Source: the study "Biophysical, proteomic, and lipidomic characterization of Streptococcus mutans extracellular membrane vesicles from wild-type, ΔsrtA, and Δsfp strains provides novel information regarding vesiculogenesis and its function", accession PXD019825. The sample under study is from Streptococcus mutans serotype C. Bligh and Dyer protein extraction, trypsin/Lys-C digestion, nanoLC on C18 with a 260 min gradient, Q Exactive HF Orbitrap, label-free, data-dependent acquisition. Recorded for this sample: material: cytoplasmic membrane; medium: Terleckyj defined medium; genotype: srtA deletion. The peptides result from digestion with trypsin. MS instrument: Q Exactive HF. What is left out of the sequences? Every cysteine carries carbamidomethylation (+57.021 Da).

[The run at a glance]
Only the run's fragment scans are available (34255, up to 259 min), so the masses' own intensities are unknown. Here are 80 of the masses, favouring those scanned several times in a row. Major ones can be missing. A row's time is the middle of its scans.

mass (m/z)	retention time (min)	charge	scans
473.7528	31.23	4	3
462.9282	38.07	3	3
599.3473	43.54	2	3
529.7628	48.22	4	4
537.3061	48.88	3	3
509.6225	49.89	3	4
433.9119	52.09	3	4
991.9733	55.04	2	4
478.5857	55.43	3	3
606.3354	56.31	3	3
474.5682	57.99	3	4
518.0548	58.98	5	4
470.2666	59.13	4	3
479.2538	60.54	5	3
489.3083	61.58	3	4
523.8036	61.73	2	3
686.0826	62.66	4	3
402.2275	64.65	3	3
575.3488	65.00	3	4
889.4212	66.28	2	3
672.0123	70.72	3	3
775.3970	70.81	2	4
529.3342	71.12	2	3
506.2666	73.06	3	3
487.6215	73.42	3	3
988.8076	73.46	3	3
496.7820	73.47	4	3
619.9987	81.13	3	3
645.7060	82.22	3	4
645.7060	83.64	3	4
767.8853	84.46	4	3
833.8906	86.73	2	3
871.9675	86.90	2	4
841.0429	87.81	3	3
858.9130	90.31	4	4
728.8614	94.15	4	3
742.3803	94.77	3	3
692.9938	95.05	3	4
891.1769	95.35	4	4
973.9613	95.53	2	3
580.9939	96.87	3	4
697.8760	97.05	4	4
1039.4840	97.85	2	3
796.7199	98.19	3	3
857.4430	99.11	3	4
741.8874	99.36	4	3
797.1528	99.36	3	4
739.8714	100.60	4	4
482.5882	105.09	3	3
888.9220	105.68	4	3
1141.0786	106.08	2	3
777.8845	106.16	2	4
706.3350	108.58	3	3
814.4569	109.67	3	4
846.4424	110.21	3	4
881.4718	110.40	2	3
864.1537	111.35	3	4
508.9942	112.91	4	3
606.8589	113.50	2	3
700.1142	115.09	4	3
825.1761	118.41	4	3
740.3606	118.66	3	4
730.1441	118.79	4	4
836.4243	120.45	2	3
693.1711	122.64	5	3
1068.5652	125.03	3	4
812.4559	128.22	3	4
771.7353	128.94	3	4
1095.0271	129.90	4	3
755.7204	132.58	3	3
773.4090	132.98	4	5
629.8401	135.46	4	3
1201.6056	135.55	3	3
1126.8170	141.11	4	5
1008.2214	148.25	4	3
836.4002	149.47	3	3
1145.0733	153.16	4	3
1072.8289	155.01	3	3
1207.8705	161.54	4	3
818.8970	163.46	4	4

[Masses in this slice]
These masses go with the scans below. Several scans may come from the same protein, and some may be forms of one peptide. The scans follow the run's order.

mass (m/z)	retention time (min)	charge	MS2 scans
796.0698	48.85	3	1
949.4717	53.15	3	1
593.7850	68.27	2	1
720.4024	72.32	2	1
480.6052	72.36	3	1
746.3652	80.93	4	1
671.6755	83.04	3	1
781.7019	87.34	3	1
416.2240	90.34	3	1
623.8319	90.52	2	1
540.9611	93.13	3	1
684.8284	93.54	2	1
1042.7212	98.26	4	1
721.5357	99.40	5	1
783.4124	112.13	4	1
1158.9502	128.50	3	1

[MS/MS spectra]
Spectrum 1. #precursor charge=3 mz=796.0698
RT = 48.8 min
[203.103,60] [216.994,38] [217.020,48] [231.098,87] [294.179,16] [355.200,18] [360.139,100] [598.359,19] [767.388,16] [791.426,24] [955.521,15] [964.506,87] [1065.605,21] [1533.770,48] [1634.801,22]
Peak identities: 203.103 -> a(2), 231.098 -> b(2), 294.179 -> int. VPP, 360.139 -> b(3), 598.359 -> y(5), 767.388 -> y(14)++, 964.506 -> y(18)++, 1533.770 -> y(14), 1634.801 -> y(15)
Best hit: TEEVPPVTPPTTPDEPTPEKPK 0.90

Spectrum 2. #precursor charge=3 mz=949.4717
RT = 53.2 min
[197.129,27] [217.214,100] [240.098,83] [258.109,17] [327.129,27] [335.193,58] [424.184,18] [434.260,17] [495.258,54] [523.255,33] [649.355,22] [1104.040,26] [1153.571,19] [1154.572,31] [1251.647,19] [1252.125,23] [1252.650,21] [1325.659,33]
Peak identities: 197.129 -> int. PV, 240.098 -> b(2)-H2O, 258.109 -> b(2), 327.129 -> b(3)-H2O, 335.193 -> y(3), 424.184 -> b(4)-H2O, 434.260 -> y(4), 523.255 -> b(5)-H2O, 649.355 -> y(6), 1104.040 -> y(21)++, 1153.571 -> y(22)++, 1154.572 -> y(11), 1251.647 -> y(24)++, 1325.659 -> y(13)
Best hit: EQSPVVTVVESHTQGNTTTTTSQVTSK 0.90

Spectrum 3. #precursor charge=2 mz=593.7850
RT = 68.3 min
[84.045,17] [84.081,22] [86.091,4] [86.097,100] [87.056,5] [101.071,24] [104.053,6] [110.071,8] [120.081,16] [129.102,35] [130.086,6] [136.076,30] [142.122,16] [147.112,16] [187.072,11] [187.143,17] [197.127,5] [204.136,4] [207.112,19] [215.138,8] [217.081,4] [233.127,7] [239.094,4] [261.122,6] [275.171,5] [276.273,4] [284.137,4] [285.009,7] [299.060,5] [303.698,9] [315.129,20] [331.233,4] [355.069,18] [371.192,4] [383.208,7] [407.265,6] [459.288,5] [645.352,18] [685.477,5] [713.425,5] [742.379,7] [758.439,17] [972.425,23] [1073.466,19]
Peak identities: 84.081 -> immonium K-NH3, 86.097 -> immonium L/I, 120.081 -> immonium F, 129.102 -> y(1)-H2O, 130.086 -> y(1)-NH3, 136.076 -> immonium Y, 147.112 -> y(1), 187.143 -> a(2), 197.127 -> b(2)-H2O, 215.138 -> b(2), 217.081 -> int. TD, 407.265 -> y(3), 742.379 -> y(6), 972.425 -> y(8), 1073.466 -> y(9)
Best hit: LTDDGYDFLK 0.99

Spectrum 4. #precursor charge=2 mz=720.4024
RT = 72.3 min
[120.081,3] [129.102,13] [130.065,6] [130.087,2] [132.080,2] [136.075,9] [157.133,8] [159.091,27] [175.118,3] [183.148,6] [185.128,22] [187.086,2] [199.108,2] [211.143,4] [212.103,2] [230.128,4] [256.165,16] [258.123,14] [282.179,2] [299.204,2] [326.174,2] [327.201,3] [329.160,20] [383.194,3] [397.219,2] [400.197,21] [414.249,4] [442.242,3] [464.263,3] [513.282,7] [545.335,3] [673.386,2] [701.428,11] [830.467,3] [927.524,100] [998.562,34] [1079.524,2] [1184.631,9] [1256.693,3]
Peak identities: 157.133 -> a(2), 159.091 -> immonium W, 175.118 -> y(1), 185.128 -> b(2), 230.128 -> int. AW-CO, 256.165 -> b(3), 258.123 -> int. AW, 327.201 -> int. GVAV, 329.160 -> int. AAW, 383.194 -> int. PEGV, 400.197 -> int. AAWA, 414.249 -> a(4), 442.242 -> b(4), 464.263 -> y(9)++, 513.282 -> b(5), 545.335 -> y(5), 701.428 -> y(7), 830.467 -> y(8), 927.524 -> y(9), 998.562 -> y(10), 1184.631 -> y(11)
Best hit: IAAWAPEGVAVVTR 0.99

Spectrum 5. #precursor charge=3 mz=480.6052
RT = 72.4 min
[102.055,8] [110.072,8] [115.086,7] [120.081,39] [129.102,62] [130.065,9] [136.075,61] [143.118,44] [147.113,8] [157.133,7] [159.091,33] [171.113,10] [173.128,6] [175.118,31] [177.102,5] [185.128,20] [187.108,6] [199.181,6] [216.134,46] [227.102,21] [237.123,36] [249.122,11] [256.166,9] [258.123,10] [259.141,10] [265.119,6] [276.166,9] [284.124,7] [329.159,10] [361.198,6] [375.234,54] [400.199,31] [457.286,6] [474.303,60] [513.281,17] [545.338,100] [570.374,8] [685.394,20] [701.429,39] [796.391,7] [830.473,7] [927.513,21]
Same neutral mass as scan 4, at another charge and at about the same time. Recurring here: that scan's b(2), b(3), b(5), y(1), y(5), y(7) and y(8).
Peak identities: 102.055 -> immonium E, 143.118 -> int. VA-CO, 157.133 -> a(2), 159.091 -> immonium W, 171.113 -> int. VA, 175.118 -> y(1), 185.128 -> b(2), 227.102 -> int. PE, 256.166 -> b(3), 258.123 -> int. AW, 259.141 -> y(2)-NH3, 276.166 -> y(2), 284.124 -> int. PEG, 329.159 -> int. AAW, 375.234 -> y(3), 400.199 -> int. AAWA, 474.303 -> y(4), 513.281 -> b(5), 545.338 -> y(5), 701.429 -> y(7), 796.391 -> b(8), 830.473 -> y(8)
Best hit: IAAWAPEGVAVVTR 0.99

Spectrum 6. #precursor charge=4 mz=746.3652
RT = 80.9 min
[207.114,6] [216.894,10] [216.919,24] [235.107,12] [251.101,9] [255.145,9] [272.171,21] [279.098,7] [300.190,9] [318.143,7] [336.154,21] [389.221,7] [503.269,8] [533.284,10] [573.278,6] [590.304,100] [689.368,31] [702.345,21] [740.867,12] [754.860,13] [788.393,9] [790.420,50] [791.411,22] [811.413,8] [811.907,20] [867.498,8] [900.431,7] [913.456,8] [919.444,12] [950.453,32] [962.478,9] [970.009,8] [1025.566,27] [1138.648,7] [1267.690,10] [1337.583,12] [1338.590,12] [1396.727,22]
Peak identities: none
Best hit: none found

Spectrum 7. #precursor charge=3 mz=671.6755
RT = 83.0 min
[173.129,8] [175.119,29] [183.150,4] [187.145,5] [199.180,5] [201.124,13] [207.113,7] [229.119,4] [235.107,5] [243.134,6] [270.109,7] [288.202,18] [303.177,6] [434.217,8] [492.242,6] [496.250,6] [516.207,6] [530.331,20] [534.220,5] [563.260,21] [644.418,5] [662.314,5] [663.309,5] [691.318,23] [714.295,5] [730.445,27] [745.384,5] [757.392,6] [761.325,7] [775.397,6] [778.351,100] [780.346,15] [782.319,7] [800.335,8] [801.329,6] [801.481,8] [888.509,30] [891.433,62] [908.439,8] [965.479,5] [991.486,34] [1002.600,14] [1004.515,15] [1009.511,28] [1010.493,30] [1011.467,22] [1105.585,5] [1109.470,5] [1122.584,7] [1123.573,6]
Peak identities: 173.129 -> int. SL-CO, 175.119 -> y(1), 201.124 -> int. SL, 207.113 -> a(2), 235.107 -> b(2), 270.109 -> int. PGD, 303.177 -> y(2), 434.217 -> y(3), 496.250 -> b(9)-H2O++, 534.220 -> int. PGDYT, 563.260 -> y(4), 691.318 -> y(5), 745.384 -> b(7), 761.325 -> y(6)-NH3, 778.351 -> y(6), 891.433 -> y(7), 908.439 -> b(8), 991.486 -> b(9)-H2O, 1004.515 -> y(8), 1122.584 -> b(10)
Best hit: FSLKPGDYTIISQEMQR 0.99

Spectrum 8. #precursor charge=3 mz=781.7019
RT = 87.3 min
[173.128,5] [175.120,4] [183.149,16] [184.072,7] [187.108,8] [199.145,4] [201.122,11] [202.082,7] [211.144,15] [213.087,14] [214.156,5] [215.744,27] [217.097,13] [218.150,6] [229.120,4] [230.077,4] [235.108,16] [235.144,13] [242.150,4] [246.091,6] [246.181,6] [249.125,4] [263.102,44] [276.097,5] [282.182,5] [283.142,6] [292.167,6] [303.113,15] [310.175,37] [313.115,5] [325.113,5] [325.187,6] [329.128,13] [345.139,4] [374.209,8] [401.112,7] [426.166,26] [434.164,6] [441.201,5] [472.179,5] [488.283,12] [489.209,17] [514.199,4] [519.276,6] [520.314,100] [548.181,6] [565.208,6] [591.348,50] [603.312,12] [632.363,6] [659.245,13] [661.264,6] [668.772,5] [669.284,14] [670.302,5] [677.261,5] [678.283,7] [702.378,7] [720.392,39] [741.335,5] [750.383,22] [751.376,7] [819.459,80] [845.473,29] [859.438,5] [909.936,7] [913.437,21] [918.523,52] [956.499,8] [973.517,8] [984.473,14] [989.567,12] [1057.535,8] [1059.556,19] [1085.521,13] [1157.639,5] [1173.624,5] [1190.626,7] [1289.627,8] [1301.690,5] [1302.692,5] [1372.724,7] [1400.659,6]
Peak identities: 235.108 -> a(2), 263.102 -> b(2), 426.166 -> b(3), 488.283 -> y(4), 603.312 -> y(5), 750.383 -> y(6), 909.936 -> y(16)++, 913.437 -> y(7), 984.473 -> y(8), 1085.521 -> y(9), 1289.627 -> y(11), 1400.659 -> y(12)-NH3
Best hit: FDYVTGDKQGFTAYFDNNLK 0.99

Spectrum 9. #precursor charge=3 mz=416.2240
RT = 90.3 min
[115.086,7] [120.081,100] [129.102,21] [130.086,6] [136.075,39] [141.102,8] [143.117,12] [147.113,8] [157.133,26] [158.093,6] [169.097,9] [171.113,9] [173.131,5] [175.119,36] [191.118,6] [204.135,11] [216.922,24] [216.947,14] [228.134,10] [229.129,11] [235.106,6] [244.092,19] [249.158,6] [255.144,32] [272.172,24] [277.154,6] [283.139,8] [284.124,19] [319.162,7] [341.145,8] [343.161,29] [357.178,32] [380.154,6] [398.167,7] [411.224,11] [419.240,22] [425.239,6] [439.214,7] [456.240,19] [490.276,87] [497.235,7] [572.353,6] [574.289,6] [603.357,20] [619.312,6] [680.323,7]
Peak identities: 120.081 -> immonium F, 129.102 -> a(2), 141.102 -> int. PA-CO, 158.093 -> y(1)-NH3, 169.097 -> int. PA, 175.119 -> y(1), 255.144 -> y(2)-NH3, 272.172 -> y(2), 283.139 -> int. GGPA, 284.124 -> int. PAD, 341.145 -> int. GPAD, 419.240 -> y(3), 490.276 -> y(4), 497.235 -> b(6), 603.357 -> y(5)
Best hit: VGGPADFLAFPR 0.99

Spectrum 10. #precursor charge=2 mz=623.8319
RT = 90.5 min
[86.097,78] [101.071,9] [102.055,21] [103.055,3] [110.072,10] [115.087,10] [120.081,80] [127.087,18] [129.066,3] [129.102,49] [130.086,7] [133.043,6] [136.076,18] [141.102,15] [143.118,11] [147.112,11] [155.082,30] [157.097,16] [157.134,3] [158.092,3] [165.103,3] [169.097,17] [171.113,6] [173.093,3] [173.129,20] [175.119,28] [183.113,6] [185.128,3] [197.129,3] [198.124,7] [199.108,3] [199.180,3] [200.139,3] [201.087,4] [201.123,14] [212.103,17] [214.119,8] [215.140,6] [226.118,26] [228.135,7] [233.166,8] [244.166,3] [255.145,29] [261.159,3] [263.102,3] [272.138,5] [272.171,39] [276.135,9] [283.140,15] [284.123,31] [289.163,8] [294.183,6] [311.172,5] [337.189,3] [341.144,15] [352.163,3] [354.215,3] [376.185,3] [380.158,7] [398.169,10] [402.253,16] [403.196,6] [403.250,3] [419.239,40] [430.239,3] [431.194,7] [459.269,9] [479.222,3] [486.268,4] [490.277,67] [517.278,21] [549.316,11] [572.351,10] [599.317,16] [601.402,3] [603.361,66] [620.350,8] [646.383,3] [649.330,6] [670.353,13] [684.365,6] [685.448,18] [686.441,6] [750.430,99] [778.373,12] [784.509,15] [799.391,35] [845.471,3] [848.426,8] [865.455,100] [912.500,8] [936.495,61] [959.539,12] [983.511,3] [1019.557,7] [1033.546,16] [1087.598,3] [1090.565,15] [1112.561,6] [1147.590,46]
The same neutral mass as scan 9, at another charge and at about the same time. Recurring here: that scan's y(1), y(2), y(3), y(4) and y(5).
Peak identities: 86.097 -> immonium L/I, 120.081 -> immonium F, 127.087 -> int. GP-CO, 129.102 -> a(2), 141.102 -> int. PA-CO, 155.082 -> int. GP, 157.097 -> b(2), 157.134 -> int. LA-CO, 158.092 -> y(1)-NH3, 169.097 -> int. PA, 175.119 -> y(1), 185.128 -> int. LA, 212.103 -> int. GGP, 214.119 -> b(3), 226.118 -> int. GPA, 233.166 -> int. FL-CO, 255.145 -> y(2)-NH3, 261.159 -> int. FL, 263.102 -> int. DF, 272.171 -> y(2), 283.140 -> int. GGPA, 284.123 -> int. PAD, 311.172 -> b(4), 341.144 -> int. GPAD, 376.185 -> int. DFL, 419.239 -> y(3), 431.194 -> int. PADF, 479.222 -> b(6)-H2O, 490.277 -> y(4), 517.278 -> y(9)++, 603.361 -> y(5), 750.430 -> y(6), 848.426 -> y(7)-NH3, 865.455 -> y(7), 936.495 -> y(8), 1033.546 -> y(9), 1090.565 -> y(10), 1147.590 -> y(11)
Best hit: VGGPADFLAFPR 0.99

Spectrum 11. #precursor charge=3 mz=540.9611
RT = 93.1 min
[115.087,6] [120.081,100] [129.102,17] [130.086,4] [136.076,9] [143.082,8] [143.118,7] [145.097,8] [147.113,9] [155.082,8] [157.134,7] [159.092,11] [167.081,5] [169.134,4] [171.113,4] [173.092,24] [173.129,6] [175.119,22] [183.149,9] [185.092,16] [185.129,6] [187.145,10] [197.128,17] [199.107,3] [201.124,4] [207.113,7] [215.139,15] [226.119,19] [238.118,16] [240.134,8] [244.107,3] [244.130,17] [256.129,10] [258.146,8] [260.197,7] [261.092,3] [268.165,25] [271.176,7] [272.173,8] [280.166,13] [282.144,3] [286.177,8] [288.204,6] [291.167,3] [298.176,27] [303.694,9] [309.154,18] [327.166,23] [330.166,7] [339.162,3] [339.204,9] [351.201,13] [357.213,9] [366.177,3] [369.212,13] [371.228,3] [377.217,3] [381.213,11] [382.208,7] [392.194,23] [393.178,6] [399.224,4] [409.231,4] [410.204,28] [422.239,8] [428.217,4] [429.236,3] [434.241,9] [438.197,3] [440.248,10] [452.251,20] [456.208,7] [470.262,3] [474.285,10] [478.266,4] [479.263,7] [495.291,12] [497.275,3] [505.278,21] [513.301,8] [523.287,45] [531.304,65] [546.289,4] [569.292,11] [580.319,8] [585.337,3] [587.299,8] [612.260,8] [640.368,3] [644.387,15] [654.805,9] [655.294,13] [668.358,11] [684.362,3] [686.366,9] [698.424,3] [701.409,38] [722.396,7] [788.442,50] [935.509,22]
Peak identities: 120.081 -> immonium F, 159.092 -> immonium W, 175.119 -> y(1), 240.134 -> b(2)-H2O, 258.146 -> b(2), 271.176 -> y(2)-NH3, 288.204 -> y(2), 330.166 -> int. TDL, 429.236 -> int. TDLV, 456.208 -> b(4)-H2O, 474.285 -> y(3), 531.304 -> y(4), 569.292 -> b(5)-H2O, 587.299 -> b(5), 644.387 -> y(5), 668.358 -> b(6)-H2O, 686.366 -> b(6), 701.409 -> y(6), 788.442 -> y(7), 935.509 -> y(8)
Best hit: EKTDLVFSGLGWIR 0.99

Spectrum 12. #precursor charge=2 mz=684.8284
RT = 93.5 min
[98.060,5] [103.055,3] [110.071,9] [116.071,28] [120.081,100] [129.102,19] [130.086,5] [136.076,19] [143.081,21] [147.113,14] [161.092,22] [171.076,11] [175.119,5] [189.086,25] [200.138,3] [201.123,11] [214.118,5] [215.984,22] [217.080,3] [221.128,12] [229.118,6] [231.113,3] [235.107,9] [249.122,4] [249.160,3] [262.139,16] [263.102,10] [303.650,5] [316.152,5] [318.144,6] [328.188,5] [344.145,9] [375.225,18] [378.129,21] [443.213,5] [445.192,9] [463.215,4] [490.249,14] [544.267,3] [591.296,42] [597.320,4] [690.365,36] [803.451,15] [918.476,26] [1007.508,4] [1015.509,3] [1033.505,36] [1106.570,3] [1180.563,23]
Peak identities: 120.081 -> immonium F, 129.102 -> y(1)-H2O, 130.086 -> y(1)-NH3, 147.113 -> y(1), 161.092 -> a(2), 171.076 -> b(2)-H2O, 189.086 -> b(2), 201.123 -> int. VT, 217.080 -> int. TD, 221.128 -> int. TF-CO, 229.118 -> int. DL, 231.113 -> int. TF-H2O, 235.107 -> int. FD-CO, 249.122 -> int. TF, 262.139 -> y(2), 263.102 -> int. FD, 316.152 -> int. VTD, 318.144 -> b(3)-H2O, 328.188 -> int. DLV, 344.145 -> int. DDL, 375.225 -> y(3), 378.129 -> int. FDD, 443.213 -> int. DDLV, 445.192 -> int. TDLD, 490.249 -> y(4), 591.296 -> y(5), 690.365 -> y(6), 803.451 -> y(7), 918.476 -> y(8), 1033.505 -> y(9), 1180.563 -> y(10)
Best hit: STFDDLVTDLDK 0.99

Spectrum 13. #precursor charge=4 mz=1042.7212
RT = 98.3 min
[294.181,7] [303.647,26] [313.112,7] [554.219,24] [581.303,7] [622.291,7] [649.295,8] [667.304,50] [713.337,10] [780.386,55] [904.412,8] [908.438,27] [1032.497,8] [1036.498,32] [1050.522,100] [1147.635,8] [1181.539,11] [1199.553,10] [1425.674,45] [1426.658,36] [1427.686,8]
Peak identities: 294.181 -> y(2), 554.219 -> b(5), 581.303 -> y(4), 649.295 -> b(6)-H2O, 667.304 -> b(6), 713.337 -> y(11)++, 780.386 -> b(7), 908.438 -> b(8), 1032.497 -> y(8)-H2O, 1036.498 -> b(9), 1050.522 -> y(8), 1181.539 -> b(10)-H2O, 1199.553 -> b(10), 1425.674 -> y(11)
Best hit: HATEDILQQYNTDNYTASDFTQANPYDPKEDTWFK selected as M+1 0.75; or HATEDILQQYNTDNYTASDFTQAN[Deamidated]PYDPKEDTWFK 0.05; or something else 0.20

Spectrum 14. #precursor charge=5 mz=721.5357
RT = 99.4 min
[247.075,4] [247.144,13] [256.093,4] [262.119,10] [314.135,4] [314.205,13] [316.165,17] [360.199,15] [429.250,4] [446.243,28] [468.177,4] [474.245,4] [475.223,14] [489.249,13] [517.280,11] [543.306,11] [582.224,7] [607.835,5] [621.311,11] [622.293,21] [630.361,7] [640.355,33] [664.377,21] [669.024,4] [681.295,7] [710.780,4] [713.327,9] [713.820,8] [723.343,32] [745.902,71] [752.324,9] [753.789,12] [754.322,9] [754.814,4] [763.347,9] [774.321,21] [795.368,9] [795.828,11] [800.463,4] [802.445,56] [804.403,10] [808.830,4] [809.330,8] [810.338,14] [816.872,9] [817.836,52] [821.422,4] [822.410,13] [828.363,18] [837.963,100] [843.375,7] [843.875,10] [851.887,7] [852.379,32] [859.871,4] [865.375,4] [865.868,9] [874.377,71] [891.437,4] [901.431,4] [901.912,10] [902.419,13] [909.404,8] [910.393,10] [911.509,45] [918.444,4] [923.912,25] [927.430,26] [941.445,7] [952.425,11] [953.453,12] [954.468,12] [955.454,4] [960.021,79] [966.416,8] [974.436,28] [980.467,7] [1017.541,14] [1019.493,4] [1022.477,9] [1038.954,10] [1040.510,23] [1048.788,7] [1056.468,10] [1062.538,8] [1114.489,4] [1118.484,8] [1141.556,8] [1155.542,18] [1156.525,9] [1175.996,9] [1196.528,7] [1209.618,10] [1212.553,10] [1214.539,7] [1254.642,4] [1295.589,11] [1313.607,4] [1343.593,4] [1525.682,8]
Peak identities: 681.295 -> b(5)-H2O, 966.416 -> y(8)
Best hit: YLYQMMTAKDNYPVSLLTFEDLDDIVQDFD selected as M+1 0.20; or QKHATEDILQQYNTDN[Deamidated]YTAADFTQANPYDPK selected as M+2 0.15; or QKHATEDILQQYNTDNYTAADFTQANPYDPK selected as M+3 0.10; or QKHATEDILQQYN[Deamidated]TDNYTAADFTQANPYDPK selected as M+2 0.05; or something else 0.50

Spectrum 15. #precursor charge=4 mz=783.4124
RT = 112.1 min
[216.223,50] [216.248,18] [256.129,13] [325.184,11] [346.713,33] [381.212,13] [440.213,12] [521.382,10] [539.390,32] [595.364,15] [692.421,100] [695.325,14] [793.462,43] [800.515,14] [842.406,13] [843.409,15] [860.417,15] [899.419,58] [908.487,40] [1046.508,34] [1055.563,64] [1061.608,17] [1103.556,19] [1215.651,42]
Peak identities: 256.129 -> int. PGT, 325.184 -> int. PLN, 346.713 -> y(6)++, 440.213 -> int. PLND, 595.364 -> y(5), 692.421 -> y(6), 793.462 -> y(7), 843.409 -> b(8)-NH3, 908.487 -> y(8), 1055.563 -> y(9), 1215.651 -> b(11)
Best hit: FPGTTLDKIEIPLNDGSYIFDTPGIIHR selected as M+1 0.55; or something else 0.45

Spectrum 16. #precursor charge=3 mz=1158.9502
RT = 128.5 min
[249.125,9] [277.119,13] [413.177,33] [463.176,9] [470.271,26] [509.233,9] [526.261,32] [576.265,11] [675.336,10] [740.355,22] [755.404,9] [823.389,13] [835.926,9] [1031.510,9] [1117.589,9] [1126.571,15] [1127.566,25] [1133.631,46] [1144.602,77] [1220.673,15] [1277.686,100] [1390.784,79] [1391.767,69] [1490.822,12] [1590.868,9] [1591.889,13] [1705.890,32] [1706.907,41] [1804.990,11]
Peak identities: none
Best hit: no reliable match

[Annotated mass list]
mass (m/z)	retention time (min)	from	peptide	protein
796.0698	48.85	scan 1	TEEVPPVTPPTTPDEPTPEKPK	gbpC
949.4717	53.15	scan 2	EQSPVVTVVESHTQGNTTTTTSQVTSK	gbpC
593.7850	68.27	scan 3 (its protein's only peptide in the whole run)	LTDDGYDFLK	LysR family transcriptional regulator (A0AAX1K4E1) (rests on one peptide)
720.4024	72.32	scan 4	IAAWAPEGVAVVTR	GTP-binding protein (Q8DSI4)
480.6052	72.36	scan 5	IAAWAPEGVAVVTR	GTP-binding protein (Q8DSI4)
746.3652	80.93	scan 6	unlabelled	-
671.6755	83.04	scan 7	FSLKPGDYTIISQEMQR	murB
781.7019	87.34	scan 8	FDYVTGDKQGFTAYFDNNLK	GTP-binding protein (Q8DSI4)
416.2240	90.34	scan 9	VGGPADFLAFPR	murB
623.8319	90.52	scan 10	VGGPADFLAFPR	murB
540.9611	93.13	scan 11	EKTDLVFSGLGWIR	GTP-binding protein (Q8DSI4)
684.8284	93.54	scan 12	STFDDLVTDLDK	Inositol monophosphatase family protein (A0AAX1K3Q8)
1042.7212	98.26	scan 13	HATEDILQQYNTDNYTASDFTQANPYDPKEDTWFK selected as M+1 (uncertain)	a variant or close relative of gbpC, if the peptide is right
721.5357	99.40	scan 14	YLYQMMTAKDNYPVSLLTFEDLDDIVQDFD selected as M+1 (only a guess)	-
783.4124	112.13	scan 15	FPGTTLDKIEIPLNDGSYIFDTPGIIHR selected as M+1 (uncertain)	GTP-binding protein (Q8DSI4) (or a close relative), if the peptide is right
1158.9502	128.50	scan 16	unlabelled	-

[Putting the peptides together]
- Scans 1 and 2: 2 peptides of Glucan-binding protein C (gbpC, Q5R1S7). These scans cover residues 56-82 and 493-514 of its 583 residues. Scan 13 may belong here too.
- Scans 4, 5, 8 and 11: 3 peptides of GTP-binding protein (SMU_1801c, Q8DSI4). These scans cover residues 268-287, 331-344 and 351-364 of its 368 residues. Scan 15 may belong here too.
- Scans 7, 9 and 10: 2 peptides of UDP-N-acetylenolpyruvoylglucosamine reductase (murB, Q8DUF8). These scans cover residues 29-40 and 188-204 of its 306 residues.